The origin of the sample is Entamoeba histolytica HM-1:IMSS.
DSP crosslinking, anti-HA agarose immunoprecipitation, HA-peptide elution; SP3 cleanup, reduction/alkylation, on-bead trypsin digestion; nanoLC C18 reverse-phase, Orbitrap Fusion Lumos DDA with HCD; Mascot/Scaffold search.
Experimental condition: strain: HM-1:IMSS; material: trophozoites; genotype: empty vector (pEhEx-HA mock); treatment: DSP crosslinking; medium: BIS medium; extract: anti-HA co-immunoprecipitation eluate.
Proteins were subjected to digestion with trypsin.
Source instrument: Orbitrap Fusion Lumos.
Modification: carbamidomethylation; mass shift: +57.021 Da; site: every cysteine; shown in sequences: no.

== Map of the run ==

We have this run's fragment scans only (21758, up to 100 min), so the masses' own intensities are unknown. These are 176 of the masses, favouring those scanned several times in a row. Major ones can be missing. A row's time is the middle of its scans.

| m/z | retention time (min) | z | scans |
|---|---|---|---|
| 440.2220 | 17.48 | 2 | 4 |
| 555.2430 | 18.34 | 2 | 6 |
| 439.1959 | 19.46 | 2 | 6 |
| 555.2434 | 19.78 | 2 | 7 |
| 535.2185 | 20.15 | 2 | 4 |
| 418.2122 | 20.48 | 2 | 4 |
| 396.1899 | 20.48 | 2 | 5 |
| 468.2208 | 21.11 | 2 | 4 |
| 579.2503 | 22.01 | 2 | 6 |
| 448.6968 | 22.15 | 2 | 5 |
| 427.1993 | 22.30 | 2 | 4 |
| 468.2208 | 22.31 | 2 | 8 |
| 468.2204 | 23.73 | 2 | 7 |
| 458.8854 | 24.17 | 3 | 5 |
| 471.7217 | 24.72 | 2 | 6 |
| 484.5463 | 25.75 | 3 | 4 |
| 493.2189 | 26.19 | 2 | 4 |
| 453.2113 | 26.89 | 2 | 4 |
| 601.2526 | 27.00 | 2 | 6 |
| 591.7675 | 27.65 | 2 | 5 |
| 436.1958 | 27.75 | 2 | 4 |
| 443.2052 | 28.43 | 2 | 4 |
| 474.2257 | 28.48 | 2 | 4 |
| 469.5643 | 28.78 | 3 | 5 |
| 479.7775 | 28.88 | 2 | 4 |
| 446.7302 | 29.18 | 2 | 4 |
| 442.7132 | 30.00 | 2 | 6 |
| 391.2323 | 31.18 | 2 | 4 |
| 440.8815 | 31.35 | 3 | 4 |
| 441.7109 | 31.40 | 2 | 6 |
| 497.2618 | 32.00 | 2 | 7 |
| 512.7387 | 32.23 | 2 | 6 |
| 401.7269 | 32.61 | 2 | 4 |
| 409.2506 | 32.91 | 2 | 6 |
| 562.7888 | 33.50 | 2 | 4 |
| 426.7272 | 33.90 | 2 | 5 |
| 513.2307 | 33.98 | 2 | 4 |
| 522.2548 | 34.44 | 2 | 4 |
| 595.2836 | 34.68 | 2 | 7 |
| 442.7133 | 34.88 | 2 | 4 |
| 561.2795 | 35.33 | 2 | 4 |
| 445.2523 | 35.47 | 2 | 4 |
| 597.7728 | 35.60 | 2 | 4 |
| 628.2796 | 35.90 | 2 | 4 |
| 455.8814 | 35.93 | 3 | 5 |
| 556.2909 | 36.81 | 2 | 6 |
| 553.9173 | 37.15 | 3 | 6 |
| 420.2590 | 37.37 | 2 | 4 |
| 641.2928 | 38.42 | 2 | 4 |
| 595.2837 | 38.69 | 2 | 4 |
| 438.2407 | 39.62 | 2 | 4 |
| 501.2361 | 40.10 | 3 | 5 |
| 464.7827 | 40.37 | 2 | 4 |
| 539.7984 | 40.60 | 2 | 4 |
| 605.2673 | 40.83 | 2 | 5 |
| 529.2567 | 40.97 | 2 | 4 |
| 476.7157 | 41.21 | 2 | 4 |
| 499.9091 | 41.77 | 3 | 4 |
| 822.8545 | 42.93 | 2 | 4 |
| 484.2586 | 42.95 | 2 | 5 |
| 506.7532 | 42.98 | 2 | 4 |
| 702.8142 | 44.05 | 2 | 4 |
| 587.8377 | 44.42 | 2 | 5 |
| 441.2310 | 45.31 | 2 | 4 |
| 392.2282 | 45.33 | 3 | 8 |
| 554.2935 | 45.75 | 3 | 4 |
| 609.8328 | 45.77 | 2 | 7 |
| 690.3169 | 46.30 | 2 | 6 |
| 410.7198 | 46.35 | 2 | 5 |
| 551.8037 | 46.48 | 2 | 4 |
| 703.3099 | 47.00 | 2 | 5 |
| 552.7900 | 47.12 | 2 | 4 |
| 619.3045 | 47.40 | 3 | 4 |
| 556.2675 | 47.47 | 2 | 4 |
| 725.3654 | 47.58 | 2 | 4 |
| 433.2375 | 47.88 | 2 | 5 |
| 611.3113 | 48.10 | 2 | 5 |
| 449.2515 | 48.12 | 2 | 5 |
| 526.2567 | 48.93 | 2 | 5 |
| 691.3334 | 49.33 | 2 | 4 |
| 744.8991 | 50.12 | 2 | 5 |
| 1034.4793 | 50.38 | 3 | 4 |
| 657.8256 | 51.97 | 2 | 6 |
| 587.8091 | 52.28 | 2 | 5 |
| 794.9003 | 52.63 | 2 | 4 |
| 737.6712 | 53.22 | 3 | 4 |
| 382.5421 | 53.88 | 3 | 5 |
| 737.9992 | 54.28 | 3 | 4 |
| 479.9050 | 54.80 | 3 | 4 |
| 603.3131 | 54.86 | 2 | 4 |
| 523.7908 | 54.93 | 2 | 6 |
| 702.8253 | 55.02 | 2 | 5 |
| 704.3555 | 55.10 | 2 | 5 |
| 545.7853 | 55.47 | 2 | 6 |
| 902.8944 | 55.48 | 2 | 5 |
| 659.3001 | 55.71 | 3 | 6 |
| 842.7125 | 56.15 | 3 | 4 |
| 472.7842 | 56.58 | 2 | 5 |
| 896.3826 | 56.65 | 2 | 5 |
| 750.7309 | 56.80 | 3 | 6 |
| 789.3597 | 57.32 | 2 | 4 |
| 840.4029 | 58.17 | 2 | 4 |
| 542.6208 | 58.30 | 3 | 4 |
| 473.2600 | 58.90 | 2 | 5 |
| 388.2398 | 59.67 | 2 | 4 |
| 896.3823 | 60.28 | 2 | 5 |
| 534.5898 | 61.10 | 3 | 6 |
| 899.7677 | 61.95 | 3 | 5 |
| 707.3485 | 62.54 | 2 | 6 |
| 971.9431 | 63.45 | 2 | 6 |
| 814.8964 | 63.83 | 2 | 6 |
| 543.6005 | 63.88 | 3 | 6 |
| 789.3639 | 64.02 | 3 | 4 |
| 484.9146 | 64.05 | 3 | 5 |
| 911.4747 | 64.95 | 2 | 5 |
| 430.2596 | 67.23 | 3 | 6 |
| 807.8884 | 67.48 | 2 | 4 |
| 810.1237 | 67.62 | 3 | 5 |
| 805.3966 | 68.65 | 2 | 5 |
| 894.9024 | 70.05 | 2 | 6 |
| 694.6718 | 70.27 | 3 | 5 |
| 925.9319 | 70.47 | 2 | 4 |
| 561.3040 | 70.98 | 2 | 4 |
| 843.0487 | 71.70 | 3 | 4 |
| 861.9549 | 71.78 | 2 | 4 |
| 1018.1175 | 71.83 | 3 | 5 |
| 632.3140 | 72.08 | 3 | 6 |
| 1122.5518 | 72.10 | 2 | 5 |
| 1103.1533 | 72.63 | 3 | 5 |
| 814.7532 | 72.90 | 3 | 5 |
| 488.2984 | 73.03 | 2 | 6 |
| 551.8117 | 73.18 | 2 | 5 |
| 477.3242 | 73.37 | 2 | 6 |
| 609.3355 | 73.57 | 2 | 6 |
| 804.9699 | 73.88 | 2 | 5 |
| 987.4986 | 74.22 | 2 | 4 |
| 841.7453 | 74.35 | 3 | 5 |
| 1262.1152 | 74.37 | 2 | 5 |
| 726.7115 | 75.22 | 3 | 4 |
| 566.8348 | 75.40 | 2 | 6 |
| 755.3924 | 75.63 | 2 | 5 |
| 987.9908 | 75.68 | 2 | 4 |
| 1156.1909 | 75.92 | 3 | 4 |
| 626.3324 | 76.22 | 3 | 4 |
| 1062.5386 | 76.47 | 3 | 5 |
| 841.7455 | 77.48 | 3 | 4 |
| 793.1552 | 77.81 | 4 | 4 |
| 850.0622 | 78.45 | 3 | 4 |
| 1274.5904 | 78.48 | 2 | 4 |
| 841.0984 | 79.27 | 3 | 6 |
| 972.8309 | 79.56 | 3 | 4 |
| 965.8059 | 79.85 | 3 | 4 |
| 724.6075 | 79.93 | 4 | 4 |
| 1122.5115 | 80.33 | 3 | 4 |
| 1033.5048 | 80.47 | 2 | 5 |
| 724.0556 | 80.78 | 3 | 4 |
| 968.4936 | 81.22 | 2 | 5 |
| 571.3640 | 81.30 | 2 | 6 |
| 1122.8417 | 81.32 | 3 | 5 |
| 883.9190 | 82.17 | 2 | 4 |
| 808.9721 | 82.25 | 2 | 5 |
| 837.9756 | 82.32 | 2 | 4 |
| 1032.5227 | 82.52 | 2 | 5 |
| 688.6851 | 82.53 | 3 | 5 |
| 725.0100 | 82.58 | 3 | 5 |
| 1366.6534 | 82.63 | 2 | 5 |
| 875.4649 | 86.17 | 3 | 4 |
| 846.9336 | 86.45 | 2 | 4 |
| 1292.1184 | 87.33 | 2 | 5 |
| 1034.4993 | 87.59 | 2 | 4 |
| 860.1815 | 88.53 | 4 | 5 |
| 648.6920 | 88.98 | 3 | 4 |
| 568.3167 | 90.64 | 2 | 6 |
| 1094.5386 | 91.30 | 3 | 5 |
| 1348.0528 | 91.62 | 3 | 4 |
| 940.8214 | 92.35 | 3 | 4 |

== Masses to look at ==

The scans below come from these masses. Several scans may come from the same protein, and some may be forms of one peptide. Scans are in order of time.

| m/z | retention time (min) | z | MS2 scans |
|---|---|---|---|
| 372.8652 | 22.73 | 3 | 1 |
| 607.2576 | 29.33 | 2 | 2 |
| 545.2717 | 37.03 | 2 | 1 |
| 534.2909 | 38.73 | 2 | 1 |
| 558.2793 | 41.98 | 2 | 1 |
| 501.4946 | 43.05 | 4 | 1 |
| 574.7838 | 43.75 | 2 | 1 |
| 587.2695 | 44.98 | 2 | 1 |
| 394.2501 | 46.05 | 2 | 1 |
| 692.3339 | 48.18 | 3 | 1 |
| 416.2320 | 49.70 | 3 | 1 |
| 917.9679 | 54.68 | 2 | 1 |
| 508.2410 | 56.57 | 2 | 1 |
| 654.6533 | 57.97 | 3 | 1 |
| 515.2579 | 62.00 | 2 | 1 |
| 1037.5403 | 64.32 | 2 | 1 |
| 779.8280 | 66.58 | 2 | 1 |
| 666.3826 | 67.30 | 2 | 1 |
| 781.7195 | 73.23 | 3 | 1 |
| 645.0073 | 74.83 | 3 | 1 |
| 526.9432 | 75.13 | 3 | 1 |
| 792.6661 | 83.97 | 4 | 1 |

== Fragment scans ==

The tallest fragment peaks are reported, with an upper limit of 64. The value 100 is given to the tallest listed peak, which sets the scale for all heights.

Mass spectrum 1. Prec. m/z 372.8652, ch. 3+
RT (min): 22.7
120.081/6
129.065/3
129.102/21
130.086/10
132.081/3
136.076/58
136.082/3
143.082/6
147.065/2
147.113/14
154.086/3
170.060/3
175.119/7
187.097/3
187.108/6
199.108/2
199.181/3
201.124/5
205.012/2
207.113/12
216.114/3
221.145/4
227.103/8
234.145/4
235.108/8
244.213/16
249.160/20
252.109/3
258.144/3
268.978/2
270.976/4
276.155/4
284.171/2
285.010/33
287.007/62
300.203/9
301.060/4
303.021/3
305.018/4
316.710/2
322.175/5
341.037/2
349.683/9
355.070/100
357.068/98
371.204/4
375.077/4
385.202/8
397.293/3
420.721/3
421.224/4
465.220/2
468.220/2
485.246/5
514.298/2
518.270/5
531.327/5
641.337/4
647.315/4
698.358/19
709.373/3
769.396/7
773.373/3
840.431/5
Labelled peaks: y1 +K 147.113, y2 +S 234.145, y3 +H 371.204, y4 +N 485.246, y6 +GV 641.337, y7 +G 698.358, y7^2 349.683, y8 +A 769.396, y8^2 385.202, y9 +A 840.431, y9^2 420.721, y1-H2O 129.102, y1-NH3 130.086, y4-NH3 468.220, a2 249.160, immonium Y 136.076
Peptide call: LYAAGGVNHSK (99%)
Protein: Short chain dehydrogenase family protein (EHI_179310, C4M9X1)

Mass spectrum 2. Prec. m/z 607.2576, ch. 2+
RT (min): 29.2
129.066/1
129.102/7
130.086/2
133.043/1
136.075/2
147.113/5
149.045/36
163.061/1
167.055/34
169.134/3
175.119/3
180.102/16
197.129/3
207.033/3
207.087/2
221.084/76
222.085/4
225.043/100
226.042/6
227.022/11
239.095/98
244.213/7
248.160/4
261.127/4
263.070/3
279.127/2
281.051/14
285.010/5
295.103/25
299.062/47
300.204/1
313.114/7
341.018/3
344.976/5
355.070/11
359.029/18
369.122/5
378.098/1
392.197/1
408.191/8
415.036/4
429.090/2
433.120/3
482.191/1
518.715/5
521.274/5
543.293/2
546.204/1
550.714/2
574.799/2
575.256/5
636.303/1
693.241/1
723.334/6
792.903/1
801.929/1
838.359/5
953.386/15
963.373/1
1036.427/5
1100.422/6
Labelled peaks: y1 +K 147.113, y2 +T 248.160, y3 +C 408.191, y4 +I 521.274, y5 +D 636.303, y6 +S 723.334, y7 +D 838.359, y8 +D 953.386, y9 +M[Oxidation] 1100.422, y9^2 550.714, b2 +IM[Oxidation] 261.127, b6 693.241, y1-H2O 129.102, y1-NH3 130.086, y9-CH4SO 1036.427, y9-CH4SO^2 518.715, b2-CH4SO 197.129, prec-CH4SO^2 575.256, immonium C(cam) 133.043
Peptide call: IM[Oxidation]DDSDICTK (90%)
Protein: Short chain dehydrogenase family protein (EHI_179310, C4M9X1)

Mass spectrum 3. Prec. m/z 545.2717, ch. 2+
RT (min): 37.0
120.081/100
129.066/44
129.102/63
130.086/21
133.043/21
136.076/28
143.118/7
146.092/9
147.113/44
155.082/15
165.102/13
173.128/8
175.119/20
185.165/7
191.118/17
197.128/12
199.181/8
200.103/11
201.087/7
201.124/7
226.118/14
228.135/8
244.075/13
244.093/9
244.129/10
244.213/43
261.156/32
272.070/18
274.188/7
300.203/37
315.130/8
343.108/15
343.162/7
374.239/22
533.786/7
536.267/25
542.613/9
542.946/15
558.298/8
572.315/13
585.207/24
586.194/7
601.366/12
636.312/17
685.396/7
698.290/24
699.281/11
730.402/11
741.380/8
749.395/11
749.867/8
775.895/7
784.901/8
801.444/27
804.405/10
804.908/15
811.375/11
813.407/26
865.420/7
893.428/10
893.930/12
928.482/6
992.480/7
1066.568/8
Labelled peaks: y1 +K 147.113, y2 +N 261.156, y3 +L 374.239, y5 +NI 601.366, y6 +E 730.402, y7 +A 801.444, y1-H2O 129.102, y1-NH3 130.086, y2-NH3 244.129, b2-NH3 272.070, b3-NH3 343.108, b5-H2O 585.207, b5-NH3 586.194, b6-H2O 698.290, b6-NH3 699.281, b7-H2O 811.375, prec-H2O^2 536.267, internal AEN 315.130, immonium C(cam) 133.043
Peptide call: QCAENILNK (99%)
Protein: Short chain dehydrogenase family protein (EHI_179310, C4M9X1)

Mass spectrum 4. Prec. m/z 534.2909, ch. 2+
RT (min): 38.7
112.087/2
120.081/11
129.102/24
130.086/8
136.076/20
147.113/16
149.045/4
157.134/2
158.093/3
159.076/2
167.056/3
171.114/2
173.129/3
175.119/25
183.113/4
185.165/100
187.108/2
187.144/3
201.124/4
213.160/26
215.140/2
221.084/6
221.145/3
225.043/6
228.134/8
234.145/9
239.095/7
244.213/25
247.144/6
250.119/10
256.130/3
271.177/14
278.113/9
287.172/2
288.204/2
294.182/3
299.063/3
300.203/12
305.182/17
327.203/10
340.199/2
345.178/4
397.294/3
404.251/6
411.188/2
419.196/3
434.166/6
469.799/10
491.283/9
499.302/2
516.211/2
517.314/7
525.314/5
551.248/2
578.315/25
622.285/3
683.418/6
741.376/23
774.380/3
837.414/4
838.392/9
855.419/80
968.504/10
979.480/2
Labelled peaks: y1 +K 147.113, y2 +S 234.145, y3 +A 305.182, y4 +V 404.251, y5 +S 491.283, y6 +S 578.315, y7 +Y 741.376, y8 +N 855.419, y9 +I 968.504, b2 +VI 213.160, b3 +N 327.203, y1-H2O 129.102, y1-NH3 130.086, y3-H2O 287.172, y8-H2O 837.414, y8-NH3 838.392, a2 185.165, internal AS 159.076, internal VA 171.114, internal SV 187.108, internal IN 228.134, internal NY-CO 250.119, internal NY 278.113, internal SSVA 345.178, immonium Y 136.076
Peptide call: VINYSSVASK (99%)
Protein: Short chain dehydrogenase family protein (EHI_179310, C4M9X1)

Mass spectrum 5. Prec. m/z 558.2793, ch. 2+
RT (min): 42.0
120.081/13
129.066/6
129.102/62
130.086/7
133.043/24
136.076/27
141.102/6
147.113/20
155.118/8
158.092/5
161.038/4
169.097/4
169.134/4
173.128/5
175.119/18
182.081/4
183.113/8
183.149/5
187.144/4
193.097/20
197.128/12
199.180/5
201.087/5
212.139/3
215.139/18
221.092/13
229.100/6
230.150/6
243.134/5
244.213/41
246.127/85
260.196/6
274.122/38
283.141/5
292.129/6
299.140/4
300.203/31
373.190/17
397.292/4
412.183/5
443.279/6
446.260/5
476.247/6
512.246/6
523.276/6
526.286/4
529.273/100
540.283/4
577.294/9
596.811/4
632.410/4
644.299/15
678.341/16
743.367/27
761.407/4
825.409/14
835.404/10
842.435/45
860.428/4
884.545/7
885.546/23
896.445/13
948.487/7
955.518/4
Labelled peaks: y1 +R 175.119, y4 +PQE 529.273, y5 +D 644.299, y6 +V 743.367, y7 +V 842.435, y8 +L 955.518, b2 +CL 274.122, b3 +V 373.190, y1-NH3 158.092, y4-NH3 512.246, y7-NH3 825.409, a1 133.043, a2 246.127
Peptide call: CLVVDPQER (99%)
Protein: Protein kinase, putative (EHI_053060, C4M3C4)

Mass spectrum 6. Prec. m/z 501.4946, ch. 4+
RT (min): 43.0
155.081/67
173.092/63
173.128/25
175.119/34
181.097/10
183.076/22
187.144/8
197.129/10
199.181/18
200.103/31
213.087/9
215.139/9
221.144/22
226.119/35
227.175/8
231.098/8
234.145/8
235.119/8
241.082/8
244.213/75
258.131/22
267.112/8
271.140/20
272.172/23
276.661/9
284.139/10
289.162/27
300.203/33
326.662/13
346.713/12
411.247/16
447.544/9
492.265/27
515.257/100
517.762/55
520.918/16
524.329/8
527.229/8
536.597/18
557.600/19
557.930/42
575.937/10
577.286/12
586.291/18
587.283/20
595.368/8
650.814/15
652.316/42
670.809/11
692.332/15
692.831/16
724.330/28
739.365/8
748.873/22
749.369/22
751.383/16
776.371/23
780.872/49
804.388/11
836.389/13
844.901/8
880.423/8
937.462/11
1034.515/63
Labelled peaks: y1 +R 175.119, y2 +N 289.162, y4 +PE 515.257, y4^2 258.131, y5 +H 652.316, y5^2 326.662, y6 +V 751.383, y7 +W 937.462, y8 +P 1034.515, y8^2 517.762, y9^2 +H 586.291, y10^2 +E 650.814, y11^2 +M[Oxidation] 724.330, y12^2 +L 780.872, y12^3 520.918, y13^2 +Q 844.901, y14^2 +A 880.423, y14^3 587.283, b2 +AT 173.092, y9-H2O^2 577.286, y11-CH4SO^2 692.332, y12-CH4SO^2 748.873, y13-NH3^2 836.389, b2-H2O 155.081, b3-H2O 226.119, internal AQ 200.103, internal HP 235.119, internal AAQ 271.140, internal PW 284.139, internal LM[Oxidation]EH 527.229, y11-CH4SO^2+i 692.831, y12-CH4SO^2+i 749.369
Peptide call: ATAAQLM[Oxidation]EHPWVHPENR (99%)
Protein: Protein kinase, putative (EHI_053060, C4M3C4)

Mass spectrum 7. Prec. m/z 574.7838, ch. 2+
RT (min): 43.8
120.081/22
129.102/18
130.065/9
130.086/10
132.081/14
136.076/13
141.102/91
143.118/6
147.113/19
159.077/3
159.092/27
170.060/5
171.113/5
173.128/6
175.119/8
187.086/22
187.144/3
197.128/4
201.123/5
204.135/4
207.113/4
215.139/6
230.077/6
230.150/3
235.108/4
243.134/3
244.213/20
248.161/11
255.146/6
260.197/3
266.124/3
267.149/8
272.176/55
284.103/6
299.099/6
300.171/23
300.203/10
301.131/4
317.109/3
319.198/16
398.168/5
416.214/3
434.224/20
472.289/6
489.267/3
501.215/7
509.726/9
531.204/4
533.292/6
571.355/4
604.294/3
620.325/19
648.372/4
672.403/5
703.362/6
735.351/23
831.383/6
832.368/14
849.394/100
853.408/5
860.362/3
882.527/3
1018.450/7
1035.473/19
Labelled peaks: y1 +K 147.113, y2 +T 248.161, y3 +A 319.198, y4 +D 434.224, y5 +V 533.292, y5^2 267.149, y6 +S 620.325, y7 +D 735.351, y8 +N 849.394, y9 +W 1035.473, b2 +LW 300.171, y1-H2O 129.102, y1-NH3 130.086, y2-H2O 230.150, y4-H2O 416.214, y8-H2O 831.383, y8-NH3 832.368, y9-NH3 1018.450, y9-NH3^2 509.726, a2 272.176, internal ND 230.077, internal NDS-H2O 299.099, internal WN 301.131, internal NDS 317.109, immonium W 159.092
Peptide call: LWNDSVDATK (99%)
Protein: Short chain dehydrogenase family protein (EHI_179310, C4M9X1)

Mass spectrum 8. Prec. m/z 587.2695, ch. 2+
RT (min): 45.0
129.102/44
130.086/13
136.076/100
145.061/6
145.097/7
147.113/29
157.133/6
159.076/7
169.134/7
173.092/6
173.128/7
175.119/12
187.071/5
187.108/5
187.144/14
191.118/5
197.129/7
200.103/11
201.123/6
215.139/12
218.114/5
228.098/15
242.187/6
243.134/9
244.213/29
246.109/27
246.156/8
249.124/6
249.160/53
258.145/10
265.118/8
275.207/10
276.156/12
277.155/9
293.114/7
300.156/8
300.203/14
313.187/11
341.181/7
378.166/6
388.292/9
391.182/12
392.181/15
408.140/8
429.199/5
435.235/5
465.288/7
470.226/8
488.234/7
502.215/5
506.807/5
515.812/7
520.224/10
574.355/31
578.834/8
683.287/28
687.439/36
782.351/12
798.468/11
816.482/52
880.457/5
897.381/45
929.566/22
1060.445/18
Labelled peaks: y1 +K 147.113, y2 +E 276.156, y3 +D 391.182, y4 +E 520.224, y5 +Y 683.287, y6 +V 782.351, y7 +D 897.381, y8 +Y 1060.445, b2 +LY 277.155, b3 +D 392.181, y1-H2O 129.102, y1-NH3 130.086, y2-H2O 258.145, y4-H2O 502.215, a2 249.160, internal YDV 378.166, internal YED 408.140, immonium Y 136.076
Peptide call: LYDVYEDEK (99%)
Protein: Protein kinase, putative (EHI_053060, C4M3C4)
Likely also present: SGTLEIGELKK (2+, m/z 587.84): b2 145.061, b3 246.109, y2 275.207, y3 388.292, b5 488.234, y5 574.355, y6 687.439, y7 816.482, y8 929.566

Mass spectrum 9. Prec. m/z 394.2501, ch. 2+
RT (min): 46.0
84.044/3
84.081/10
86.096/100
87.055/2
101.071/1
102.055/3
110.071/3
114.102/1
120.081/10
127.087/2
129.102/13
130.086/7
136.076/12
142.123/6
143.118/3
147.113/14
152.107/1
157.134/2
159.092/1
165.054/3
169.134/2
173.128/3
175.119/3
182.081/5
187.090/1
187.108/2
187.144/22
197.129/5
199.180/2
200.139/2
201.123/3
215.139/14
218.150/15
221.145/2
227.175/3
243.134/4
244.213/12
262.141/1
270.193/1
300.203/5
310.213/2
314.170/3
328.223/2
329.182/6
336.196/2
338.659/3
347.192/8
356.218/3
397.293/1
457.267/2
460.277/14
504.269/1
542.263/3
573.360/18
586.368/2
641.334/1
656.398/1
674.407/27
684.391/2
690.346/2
Labelled peaks: y1 +K 147.113, y2 +A 218.150, y3 +E 347.192, y4 +L 460.277, y5 +I 573.360, y6 +T 674.407, b2 +IT 215.139, b3 +I 328.223, y1-H2O 129.102, y1-NH3 130.086, y2-H2O 200.139, y2-NH3 201.123, y3-H2O 329.182, y6-H2O 656.398, b2-H2O 197.129, b3-H2O 310.213, a2 187.144, internal IL-CO 199.180, internal IL 227.175, internal LE 243.134, internal LEA 314.170, internal ILE 356.218, internal TILE 457.267, immonium E-H2O 84.044, immonium K-NH3 84.081, immonium L/I 86.096, immonium E 102.055
Peptide call: ITILEAK (95%)
Protein: Protein kinase, putative (EHI_053060, C4M3C4)

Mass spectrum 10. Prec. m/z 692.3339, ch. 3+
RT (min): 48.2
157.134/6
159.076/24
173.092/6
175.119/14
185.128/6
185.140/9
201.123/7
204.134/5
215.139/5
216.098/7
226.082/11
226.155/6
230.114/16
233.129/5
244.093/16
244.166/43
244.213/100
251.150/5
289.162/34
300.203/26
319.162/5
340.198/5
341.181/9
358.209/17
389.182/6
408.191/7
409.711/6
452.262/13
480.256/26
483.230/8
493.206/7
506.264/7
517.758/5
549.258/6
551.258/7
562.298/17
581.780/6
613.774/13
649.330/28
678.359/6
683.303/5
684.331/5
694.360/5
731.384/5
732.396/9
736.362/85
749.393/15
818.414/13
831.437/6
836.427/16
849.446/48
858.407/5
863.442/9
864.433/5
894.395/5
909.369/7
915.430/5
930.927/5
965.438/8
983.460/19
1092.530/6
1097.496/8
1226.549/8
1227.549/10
Labelled peaks: y2 +PK 244.166, y3 +N 358.209, y5 +GF 562.298, y6 +S 649.330, y7 +S 736.362, y8 +L 849.446, y10 +NE 1092.530, b2 +SA 159.076, b3 +A 230.114, b5 +LH 480.256, b7 +PT 678.359, b8 +A 749.393, b9 +S 836.427, b10 +M[Oxidation] 983.460, b11 +N 1097.496, b11^2 549.258, b12 +E 1226.549, b12^2 613.774, y2-H2O 226.155, y3-H2O 340.198, y3-NH3 341.181, y8-H2O 831.437, b8-H2O 731.384, b9-H2O 818.414, b9-H2O^2 409.711, b10-H2O^2 483.230, a5 452.262, internal AL-CO 157.134, internal TA 173.092, internal AL 185.128, internal LS 201.123, internal NE-CO 216.098, internal NE-H2O 226.082, internal NE 244.093, internal LH 251.150, b12+i 1227.549
Peptide call: SAALHPTASM[Oxidation]NELSSGFNPK (99%)
Protein: Protein kinase, putative (EHI_053060, C4M3C4)

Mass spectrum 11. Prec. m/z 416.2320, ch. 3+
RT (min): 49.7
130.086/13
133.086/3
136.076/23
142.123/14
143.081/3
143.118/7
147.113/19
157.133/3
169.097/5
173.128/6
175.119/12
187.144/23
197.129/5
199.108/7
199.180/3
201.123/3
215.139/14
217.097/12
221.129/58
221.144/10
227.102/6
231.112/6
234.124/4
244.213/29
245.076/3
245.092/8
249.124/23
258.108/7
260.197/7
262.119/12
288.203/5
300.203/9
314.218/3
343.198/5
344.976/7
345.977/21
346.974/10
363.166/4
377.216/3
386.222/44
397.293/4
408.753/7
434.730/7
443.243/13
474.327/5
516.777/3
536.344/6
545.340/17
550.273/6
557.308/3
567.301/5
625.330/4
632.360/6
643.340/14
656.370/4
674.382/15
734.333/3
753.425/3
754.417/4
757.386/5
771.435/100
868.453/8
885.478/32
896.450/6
Labelled peaks: y1 +K 147.113, y4 +EIR 545.340, y5 +E 674.382, y6 +P 771.435, y6^2 386.222, y7 +N 885.478, y7^2 443.243, y8^2 +F 516.777, y9^2 +T 567.301, b2 +IT 215.139, y1-NH3 130.086, y5-H2O 656.370, y6-H2O 753.425, y6-H2O^2 377.216, y7-NH3 868.453, y7-NH3^2 434.730, b2-H2O 197.129, a2 187.144, internal PE-CO 199.108, internal TF-CO 221.129, internal PE 227.102, internal TF-H2O 231.112, internal FN-CO 234.124, internal TF 249.124, internal FN 262.119, internal TFN 363.166, internal PEEIR 625.330
Peptide call: ITFNPEEIRK (98%)
Protein: Sulfotransferase, putative (EHI_197340, C4LVF0)

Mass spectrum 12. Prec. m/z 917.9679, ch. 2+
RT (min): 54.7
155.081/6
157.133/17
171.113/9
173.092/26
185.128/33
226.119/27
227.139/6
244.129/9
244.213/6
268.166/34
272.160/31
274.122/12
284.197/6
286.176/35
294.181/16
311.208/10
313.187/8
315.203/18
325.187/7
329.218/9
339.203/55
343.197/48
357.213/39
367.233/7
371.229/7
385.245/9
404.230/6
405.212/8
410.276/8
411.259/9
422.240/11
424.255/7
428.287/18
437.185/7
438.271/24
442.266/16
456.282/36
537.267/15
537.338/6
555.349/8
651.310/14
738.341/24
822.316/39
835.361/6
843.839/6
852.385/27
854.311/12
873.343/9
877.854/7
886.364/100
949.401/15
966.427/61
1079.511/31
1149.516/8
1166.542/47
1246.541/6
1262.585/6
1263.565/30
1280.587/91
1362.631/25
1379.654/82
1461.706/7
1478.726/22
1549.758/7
Labelled peaks: y2 +FK 294.181, y3 +Q 422.240, y4 +D 537.267, y5 +N 651.310, y6 +S 738.341, y7 +N 852.385, y8 +N 966.427, y9 +I 1079.511, y10 +S 1166.542, y11 +N 1280.587, y12 +V 1379.654, y13 +V 1478.726, y14 +A 1549.758, b2 +IA 185.128, b3 +T 286.176, b4 +A 357.213, b5 +V 456.282, b6 +V 555.349, y3-H2O 404.230, y3-NH3 405.212, y7-NH3 835.361, y8-NH3 949.401, y10-NH3 1149.516, y11-H2O 1262.585, y11-NH3 1263.565, y12-NH3 1362.631, y13-NH3 1461.706, b3-H2O 268.166, b4-H2O 339.203, b5-H2O 438.271, b6-H2O 537.338, a2 157.133, a4 329.218, a5 428.287, internal AT-H2O 155.081, internal AV 171.113, internal AT 173.092, internal ATA-H2O 226.119, internal ATA 244.129, internal TAV 272.160, internal VVN 313.187, internal ATAV 343.197, internal TAVV 371.229
Peptide call: IATAVVNSINNSNDQFK (99%)
Protein: Sulfotransferase, putative (EHI_197340, C4LVF0)

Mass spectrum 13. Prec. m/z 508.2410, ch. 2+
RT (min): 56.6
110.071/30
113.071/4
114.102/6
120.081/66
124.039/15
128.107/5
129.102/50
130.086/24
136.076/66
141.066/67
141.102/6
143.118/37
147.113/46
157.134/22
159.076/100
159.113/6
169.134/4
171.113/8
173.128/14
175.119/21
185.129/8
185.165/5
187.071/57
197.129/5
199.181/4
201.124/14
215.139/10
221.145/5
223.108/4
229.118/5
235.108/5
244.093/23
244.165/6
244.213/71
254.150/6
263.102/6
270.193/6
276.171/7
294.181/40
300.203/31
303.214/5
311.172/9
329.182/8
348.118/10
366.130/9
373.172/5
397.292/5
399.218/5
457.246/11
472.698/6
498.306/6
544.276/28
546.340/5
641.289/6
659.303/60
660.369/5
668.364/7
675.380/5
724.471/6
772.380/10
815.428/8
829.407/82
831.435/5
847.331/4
Labelled peaks: y1 +K 147.113, y2 +F 294.181, y3 +Y 457.246, y4 +S 544.276, y5 +D 659.303, y6 +I 772.380, y7 +G 829.407, b2 +GE 187.071, b3 +G 244.093, y1-H2O 129.102, y1-NH3 130.086, y2-H2O 276.171, y5-H2O 641.289, a2 159.076, internal GI-CO 143.118, internal GI 171.113, internal ID-CO 201.124, internal ID 229.118, internal DSY-H2O 348.118, internal DSY 366.130, internal GIDS 373.172, immonium F 120.081, immonium Y 136.076
Peptide call: GEGIDSYFK (99%)
Protein: Protein kinase, putative (EHI_053060, C4M3C4)

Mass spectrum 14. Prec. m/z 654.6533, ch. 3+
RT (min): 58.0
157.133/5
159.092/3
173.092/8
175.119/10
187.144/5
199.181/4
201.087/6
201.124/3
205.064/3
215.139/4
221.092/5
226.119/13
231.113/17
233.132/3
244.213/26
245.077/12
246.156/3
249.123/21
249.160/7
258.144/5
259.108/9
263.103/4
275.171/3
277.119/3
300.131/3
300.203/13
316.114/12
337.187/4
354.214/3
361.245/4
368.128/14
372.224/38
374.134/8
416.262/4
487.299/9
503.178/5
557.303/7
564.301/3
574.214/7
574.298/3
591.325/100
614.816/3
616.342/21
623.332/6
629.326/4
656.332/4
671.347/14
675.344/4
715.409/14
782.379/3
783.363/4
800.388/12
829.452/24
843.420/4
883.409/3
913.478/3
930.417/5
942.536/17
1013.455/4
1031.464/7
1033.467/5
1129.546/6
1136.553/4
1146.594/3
Labelled peaks: y2 +QK 275.171, y3 +P 372.224, y5 +GQ 557.303, y6 +N 671.347, y7 +E 800.388, y8 +L 913.478, y10 +DT 1129.546, y11^2 +K 629.326, y15^2 843.420, b2 +EF 277.119, y2-NH3 258.144, y3-H2O 354.214, y7-H2O 782.379, y7-NH3 783.363, b2-H2O 259.108, b3-H2O 374.134, b4-H2O 503.178, b5-H2O 574.214, b8-H2O 930.417, b9-H2O 1031.464, a2 249.123, internal NGQ 300.131, internal DEA 316.114
Peptide call: EFDEALKDTLENGQPQK (99%)
Protein: Sulfotransferase, putative (EHI_197340, C4LVF0)

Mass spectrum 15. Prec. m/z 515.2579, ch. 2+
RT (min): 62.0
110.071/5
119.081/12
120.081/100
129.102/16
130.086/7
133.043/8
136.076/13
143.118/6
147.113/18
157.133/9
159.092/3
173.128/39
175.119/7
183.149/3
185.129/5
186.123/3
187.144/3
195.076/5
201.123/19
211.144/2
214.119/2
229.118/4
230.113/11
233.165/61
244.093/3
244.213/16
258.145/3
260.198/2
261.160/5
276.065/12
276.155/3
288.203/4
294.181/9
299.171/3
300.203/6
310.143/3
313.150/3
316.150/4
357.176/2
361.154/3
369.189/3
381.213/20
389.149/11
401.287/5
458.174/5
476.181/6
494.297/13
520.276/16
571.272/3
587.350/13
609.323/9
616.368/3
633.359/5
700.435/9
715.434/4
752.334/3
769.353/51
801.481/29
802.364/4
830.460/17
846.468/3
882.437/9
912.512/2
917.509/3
Labelled peaks: y1 +K 147.113, y2 +F 294.181, y3 +S 381.213, y4 +I 494.297, y5 +D 609.323, y6 +C 769.353, y7 +I 882.437, b2 +FI 261.160, y1-H2O 129.102, y1-NH3 130.086, y6-NH3 752.334, a2 233.165, internal IS-CO 173.128, internal IS 201.123, internal DI 229.118, internal CD 276.065, internal DIS 316.150, internal ICD 389.149, internal CDIS 476.181, immonium F 120.081, immonium C(cam) 133.043
Peptide call: FICDISFK (99%)
Protein: Sulfotransferase, putative (EHI_197340, C4LVF0)

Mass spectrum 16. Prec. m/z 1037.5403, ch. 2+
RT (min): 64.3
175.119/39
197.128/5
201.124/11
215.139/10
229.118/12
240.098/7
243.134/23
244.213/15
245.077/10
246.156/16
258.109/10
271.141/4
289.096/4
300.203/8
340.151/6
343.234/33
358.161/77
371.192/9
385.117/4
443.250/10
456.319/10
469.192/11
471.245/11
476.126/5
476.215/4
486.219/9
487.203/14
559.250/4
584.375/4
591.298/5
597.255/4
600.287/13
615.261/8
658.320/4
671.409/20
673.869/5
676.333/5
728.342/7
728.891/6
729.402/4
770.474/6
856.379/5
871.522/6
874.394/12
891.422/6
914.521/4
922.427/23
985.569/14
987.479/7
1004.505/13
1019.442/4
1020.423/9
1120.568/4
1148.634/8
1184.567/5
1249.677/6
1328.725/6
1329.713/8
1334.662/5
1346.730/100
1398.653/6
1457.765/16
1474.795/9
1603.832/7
Labelled peaks: y3 +PVK 343.234, y4 +L 456.319, y5 +Q 584.375, y6 +S 671.409, y7 +V 770.474, y8 +T 871.522, y9 +N 985.569, y10 +Y 1148.634, y11 +T 1249.677, y12 +P 1346.730, y12^2 673.869, y13 +Q 1474.795, y14 +E 1603.832, b2 +IE 243.134, b3 +D 358.161, b4 +L 471.245, b5 +E 600.287, b6 +Q 728.342, y12-H2O 1328.725, y12-NH3 1329.713, y13-NH3 1457.765, y13-H2O^2 728.891, b3-H2O 340.151, a2 215.139, a4 443.250, internal PV 197.128, internal TV 201.124, internal DL 229.118, internal EQ-H2O 240.098, internal ED 245.077, internal EQ 258.109, internal LEQ 371.192, internal PTYN 476.215, internal DLEQ 486.219, internal EDLE 487.203, internal PTYNTV 676.333
Peptide call: IEDLEQPTYNTVSQLPVK (99%)
Protein: Papain family cysteine protease domain containing protein (EHI_138460, C4M3I8)

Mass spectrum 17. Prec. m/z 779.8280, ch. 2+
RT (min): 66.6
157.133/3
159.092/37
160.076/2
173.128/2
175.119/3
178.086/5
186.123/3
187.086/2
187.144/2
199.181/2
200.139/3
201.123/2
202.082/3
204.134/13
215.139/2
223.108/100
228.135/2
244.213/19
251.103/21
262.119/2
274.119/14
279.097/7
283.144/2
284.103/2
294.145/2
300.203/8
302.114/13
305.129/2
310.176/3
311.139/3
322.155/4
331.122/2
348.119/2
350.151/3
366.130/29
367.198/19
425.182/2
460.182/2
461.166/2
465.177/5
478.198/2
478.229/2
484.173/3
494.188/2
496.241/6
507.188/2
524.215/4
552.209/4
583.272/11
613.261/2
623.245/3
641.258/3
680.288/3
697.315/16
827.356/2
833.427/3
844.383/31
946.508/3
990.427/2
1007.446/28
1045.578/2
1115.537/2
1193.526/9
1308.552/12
Labelled peaks: y2 +GK 204.134, y3 +Y 367.198, y4 +E 496.241, y5 +S 583.272, y6 +N 697.315, y7 +F 844.383, y8 +Y 1007.446, y9 +W 1193.526, y10 +D 1308.552, b2 +SY 251.103, b3 +D 366.130, b4 +W 552.209, y2-H2O 186.123, y4-H2O 478.229, y6-NH3 680.288, y7-NH3 827.356, y8-NH3 990.427, b3-H2O 348.119, a2 223.108, a4 524.215, internal NS 202.082, internal FN 262.119, internal DW-CO 274.119, internal YD 279.097, internal YF-CO 283.144, internal DW 302.114, internal YF 311.139, internal WY-CO 322.155, internal NSE 331.122, internal WY 350.151, internal YFN 425.182, internal YDW 465.177, internal NSEY 494.188, immonium W 159.092
Peptide call: SYDWYFNSEYGK (99%)
Protein: Sulfotransferase, putative (EHI_197340, C4LVF0)

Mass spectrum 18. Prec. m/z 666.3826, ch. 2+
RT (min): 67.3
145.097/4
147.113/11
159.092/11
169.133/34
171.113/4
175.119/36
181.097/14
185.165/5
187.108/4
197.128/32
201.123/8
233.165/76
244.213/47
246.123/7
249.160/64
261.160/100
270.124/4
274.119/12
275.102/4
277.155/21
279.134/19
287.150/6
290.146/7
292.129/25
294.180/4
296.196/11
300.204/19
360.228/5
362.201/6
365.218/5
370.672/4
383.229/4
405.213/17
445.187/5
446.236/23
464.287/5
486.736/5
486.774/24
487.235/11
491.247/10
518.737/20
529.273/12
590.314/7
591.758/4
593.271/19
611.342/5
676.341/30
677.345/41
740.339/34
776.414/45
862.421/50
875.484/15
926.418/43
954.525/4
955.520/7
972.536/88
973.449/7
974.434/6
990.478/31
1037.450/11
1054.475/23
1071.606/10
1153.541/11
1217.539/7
Labelled peaks: y1 +K 147.113, y3 +NT 362.201, y4 +E 491.247, y5 +V 590.314, y6 +S 677.345, y7 +V 776.414, y8 +V 875.484, y9 +P 972.536, y9^2 486.774, y10 +V 1071.606, b2 +LF 261.160, b3 +V 360.228, y9-H2O 954.525, a2 233.165, internal VPV 296.196, internal PVVS 383.229, internal PVVSVE 611.342
Peptide call: LFVPVVSVENTK (99%)
Protein: Papain family cysteine protease domain containing protein (EHI_138460, C4M3I8)
Likely also present: IYQWFM[Oxidation]GVDR (2+, m/z 665.82): y1 175.119, b2 277.155, y2 290.146, b3 405.213, y4 446.236, y5 593.271, y6 740.339, y7 926.418, y8 1054.475, y9 1217.539

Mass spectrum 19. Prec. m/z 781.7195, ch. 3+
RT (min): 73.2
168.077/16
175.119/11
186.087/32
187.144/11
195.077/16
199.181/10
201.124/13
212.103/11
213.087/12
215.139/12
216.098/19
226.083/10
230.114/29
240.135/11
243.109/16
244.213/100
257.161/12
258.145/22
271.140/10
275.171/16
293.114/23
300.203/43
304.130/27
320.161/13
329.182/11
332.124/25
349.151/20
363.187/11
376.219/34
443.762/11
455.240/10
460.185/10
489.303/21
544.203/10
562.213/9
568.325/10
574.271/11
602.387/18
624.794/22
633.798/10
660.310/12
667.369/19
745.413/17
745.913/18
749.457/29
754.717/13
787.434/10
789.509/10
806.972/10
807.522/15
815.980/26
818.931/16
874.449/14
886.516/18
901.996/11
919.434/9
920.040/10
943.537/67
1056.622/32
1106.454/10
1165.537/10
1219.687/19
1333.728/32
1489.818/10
Labelled peaks: y2 +QK 275.171, y3 +T 376.219, y4 +L 489.303, y5 +L 602.387, y6 +F 749.457, y7 +H 886.516, y7^2 443.762, y8 +G 943.537, y9 +L 1056.622, y10 +Y 1219.687, y11 +N 1333.728, y11^2 667.369, y13 +GV 1489.818, y13^2 745.413, y14^2 +M[Oxidation] 818.931, b2 +QG 186.087, b3 +Y 349.151, y2-H2O 257.161, y2-NH3 258.145, y15-NH3^2 874.449, b2-H2O 168.077, b3-NH3 332.124, b4-H2O 460.185, b5-NH3 562.213, b10-H2O 1106.454, internal LT-CO 187.144, internal TQ-H2O 212.103, internal LT 215.139, internal TQ 230.114, internal GVN 271.140, internal YE 293.114, internal LGHF 455.240, y13^2+i 745.913
Peptide call: QGYETQM[Oxidation]GVNYLGHFLLTQK (99%)
Protein: Short chain dehydrogenase family protein (EHI_179310, C4M9X1)

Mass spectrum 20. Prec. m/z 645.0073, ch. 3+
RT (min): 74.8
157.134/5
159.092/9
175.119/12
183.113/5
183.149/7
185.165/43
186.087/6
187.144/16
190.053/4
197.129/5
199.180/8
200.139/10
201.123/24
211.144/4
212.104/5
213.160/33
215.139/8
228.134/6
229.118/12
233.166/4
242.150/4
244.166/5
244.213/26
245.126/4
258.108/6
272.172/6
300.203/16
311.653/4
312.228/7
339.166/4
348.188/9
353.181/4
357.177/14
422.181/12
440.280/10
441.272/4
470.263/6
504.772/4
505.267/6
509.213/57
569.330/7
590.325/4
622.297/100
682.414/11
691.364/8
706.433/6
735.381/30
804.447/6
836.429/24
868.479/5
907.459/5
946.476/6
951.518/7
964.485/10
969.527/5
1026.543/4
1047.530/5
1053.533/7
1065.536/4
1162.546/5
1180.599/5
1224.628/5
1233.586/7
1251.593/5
Labelled peaks: y1 +R 175.119, y3 +CS 422.181, y4 +S 509.213, y5 +I 622.297, y5^2 311.653, y6 +I 735.381, y7 +T 836.429, y8 +A 907.459, y9 +G 964.485, y10 +T 1065.536, y12 +AD 1251.593, b2 +VI 213.160, b3 +V 312.228, b4 +E 441.272, b5 +Q 569.330, b6 +L 682.414, b8 +AD 868.479, b9 +T 969.527, b10 +G 1026.543, y2-NH3 245.126, y9-H2O 946.476, y10-H2O 1047.530, y11-H2O 1162.546, y12-H2O 1233.586, b9-H2O 951.518, a2 185.165, internal IS-H2O 183.113, internal TI-CO 187.144, internal TI-H2O 197.129, internal IS 201.123, internal TI 215.139, internal QL 242.150, internal EQ 258.108, internal IVEQ 470.263
Peptide call: VIVEQLADTGATIISCSR (99%)
Protein: Short chain dehydrogenase family protein (EHI_179310, C4M9X1)
Likely also present: DLQNLQSWFISVDKDK (3+, m/z 646.00): b2 229.118, b3 357.177, y6 691.364, y7 804.447, y10 1224.628

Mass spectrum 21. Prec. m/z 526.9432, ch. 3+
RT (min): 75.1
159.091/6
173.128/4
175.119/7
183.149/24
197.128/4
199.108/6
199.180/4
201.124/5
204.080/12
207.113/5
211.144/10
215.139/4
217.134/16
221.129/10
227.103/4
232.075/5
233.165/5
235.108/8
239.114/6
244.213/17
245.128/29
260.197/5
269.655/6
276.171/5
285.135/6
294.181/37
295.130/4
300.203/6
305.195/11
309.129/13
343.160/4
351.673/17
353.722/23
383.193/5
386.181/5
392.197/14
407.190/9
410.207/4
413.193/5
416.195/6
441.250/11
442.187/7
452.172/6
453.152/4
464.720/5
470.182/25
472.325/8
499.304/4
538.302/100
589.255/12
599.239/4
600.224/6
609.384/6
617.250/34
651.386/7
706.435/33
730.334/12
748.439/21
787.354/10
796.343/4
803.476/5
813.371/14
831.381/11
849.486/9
Labelled peaks: y2 +FK 294.181, y3 +F 441.250, y3^2 221.129, y4 +P 538.302, y4^2 269.655, y5 +I 651.386, y6 +P 748.439, y7 +T 849.486, b2 +CA 232.075, b4 +TH 470.182, b5 +F 617.250, b5^2 309.129, b6 +I 730.334, b7 +T 831.381, b7^2 416.195, b8^2 +P 464.720, y2-H2O 276.171, b4-H2O 452.172, b5-H2O 599.239, b7-H2O 813.371, b7-H2O^2 407.190, a2 204.080, a4 442.187, a5 589.255, internal PI-CO 183.149, internal IT-H2O 197.128, internal TP 199.108, internal PI 211.144, internal IT 215.139, internal PF-CO 217.134, internal TH 239.114, internal PF 245.128, internal HF 285.135, internal THF 386.181, internal PFF 392.197
Peptide call: CATHFITPIPFFK (99%)
Protein: Sulfotransferase, putative (EHI_197340, C4LVF0)

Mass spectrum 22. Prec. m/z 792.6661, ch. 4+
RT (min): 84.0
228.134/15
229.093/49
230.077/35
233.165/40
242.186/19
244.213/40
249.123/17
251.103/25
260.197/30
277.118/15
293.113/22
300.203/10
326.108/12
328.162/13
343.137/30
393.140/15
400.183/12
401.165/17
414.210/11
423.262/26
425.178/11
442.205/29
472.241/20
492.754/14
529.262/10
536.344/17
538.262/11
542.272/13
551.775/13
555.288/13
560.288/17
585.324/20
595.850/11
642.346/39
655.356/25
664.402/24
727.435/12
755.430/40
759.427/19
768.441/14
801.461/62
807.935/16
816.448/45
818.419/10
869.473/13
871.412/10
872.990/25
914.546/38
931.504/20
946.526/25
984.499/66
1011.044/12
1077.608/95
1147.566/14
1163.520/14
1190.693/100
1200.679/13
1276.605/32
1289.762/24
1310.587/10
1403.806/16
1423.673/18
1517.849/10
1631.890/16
Labelled peaks: y2 +LK 260.197, y3 +Y 423.262, y4 +L 536.344, y5 +Q 664.402, y6 +H 801.461, y7 +L 914.546, y8 +Y 1077.608, y9 +I 1190.693, y9^2 595.850, y10 +V 1289.762, y11 +N 1403.806, y12 +N 1517.849, y12^2 759.427, y13 +N 1631.890, y13^2 816.448, y14^2 +I 872.990, y15^2 +F 946.526, y16^2 +E 1011.044, b2 +LK 242.186, b4 +DD 472.241, b5 +L 585.324, b6 +G 642.346, b7 +I 755.430, b8 +N 869.473, b9 +D 984.499, b9^2 492.754, b10 +Y 1147.566, b11 +E 1276.605, b12 +F 1423.673, y13-NH3^2 807.935, a7 727.435, internal IN 228.134, internal NN 229.093, internal ND 230.077, internal EF-CO 249.123, internal EF 277.118, internal YE 293.113, internal NNV 328.162, internal NNN 343.137, internal NDY 393.140, internal GIND 400.183, internal DDLG 401.165, internal NNNV 442.205, internal YLHQ 542.272
Peptide call: LKDDLGINDYEFINNNVIYLHQLYLK (99%)
Protein: Sulfotransferase, putative (EHI_197340, C4LVF0)

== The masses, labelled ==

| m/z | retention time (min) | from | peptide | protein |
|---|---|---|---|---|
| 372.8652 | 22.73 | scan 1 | LYAAGGVNHSK | Short chain dehydrogenase family protein (C4M9X1) |
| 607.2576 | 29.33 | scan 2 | IM[Oxidation]DDSDICTK | Short chain dehydrogenase family protein (C4M9X1) |
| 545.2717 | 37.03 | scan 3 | QCAENILNK | Short chain dehydrogenase family protein (C4M9X1) |
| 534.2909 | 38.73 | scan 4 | VINYSSVASK | Short chain dehydrogenase family protein (C4M9X1) |
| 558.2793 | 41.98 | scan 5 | CLVVDPQER | Protein kinase, putative (C4M3C4) |
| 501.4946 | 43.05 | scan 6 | ATAAQLM[Oxidation]EHPWVHPENR | Protein kinase, putative (C4M3C4) |
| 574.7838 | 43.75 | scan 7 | LWNDSVDATK | Short chain dehydrogenase family protein (C4M9X1) |
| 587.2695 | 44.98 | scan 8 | LYDVYEDEK | Protein kinase, putative (C4M3C4) |
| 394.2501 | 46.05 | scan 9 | ITILEAK | Protein kinase, putative (C4M3C4) |
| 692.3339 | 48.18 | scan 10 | SAALHPTASM[Oxidation]NELSSGFNPK | Protein kinase, putative (C4M3C4) |
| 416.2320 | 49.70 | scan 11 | ITFNPEEIRK | Sulfotransferase, putative (C4LVF0) |
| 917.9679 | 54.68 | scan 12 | IATAVVNSINNSNDQFK | Sulfotransferase, putative (C4LVF0) |
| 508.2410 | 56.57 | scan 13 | GEGIDSYFK | Protein kinase, putative (C4M3C4) |
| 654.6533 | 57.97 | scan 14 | EFDEALKDTLENGQPQK | Sulfotransferase, putative (C4LVF0) |
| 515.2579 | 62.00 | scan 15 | FICDISFK | Sulfotransferase, putative (C4LVF0) |
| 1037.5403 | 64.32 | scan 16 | IEDLEQPTYNTVSQLPVK | Papain family cysteine protease domain containing protein (C4M3I8) |
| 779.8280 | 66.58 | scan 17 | SYDWYFNSEYGK | Sulfotransferase, putative (C4LVF0) |
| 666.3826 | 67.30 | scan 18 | LFVPVVSVENTK | Papain family cysteine protease domain containing protein (C4M3I8) |
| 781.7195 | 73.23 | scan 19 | QGYETQM[Oxidation]GVNYLGHFLLTQK | Short chain dehydrogenase family protein (C4M9X1) |
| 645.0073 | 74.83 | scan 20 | VIVEQLADTGATIISCSR | Short chain dehydrogenase family protein (C4M9X1) |
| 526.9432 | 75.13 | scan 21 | CATHFITPIPFFK | Sulfotransferase, putative (C4LVF0) |
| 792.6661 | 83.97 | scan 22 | LKDDLGINDYEFINNNVIYLHQLYLK | Sulfotransferase, putative (C4LVF0) |

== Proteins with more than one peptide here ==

- Scans 1, 2, 3, 4, 7, 19 and 20: 7 peptides of Short chain dehydrogenase family protein (EHI_179310, C4M9X1). These scans cover residues 22-32, 52-69, 105-113, 136-155, 167-176 and 289-308 of its 311 residues.
- Scans 5, 6, 8, 9, 10 and 13: 6 peptides of Protein kinase, putative (EHI_053060, C4M3C4). These scans cover residues 8-14, 21-29, 213-221, 388-413 and 420-439 of its 446 residues.
- Scans 11, 12, 14, 15, 17, 21 and 22: 7 peptides of Sulfotransferase, putative (EHI_197340, C4LVF0). These scans cover residues 172-188, 263-275, 311-336, 355-362, 386-402 and 414-435 of its 437 residues.
- Scans 16 and 18: 2 peptides of Papain family cysteine protease domain containing protein (EHI_138460, C4M3I8). These scans cover residues 47-64 and 483-494 of its 572 residues.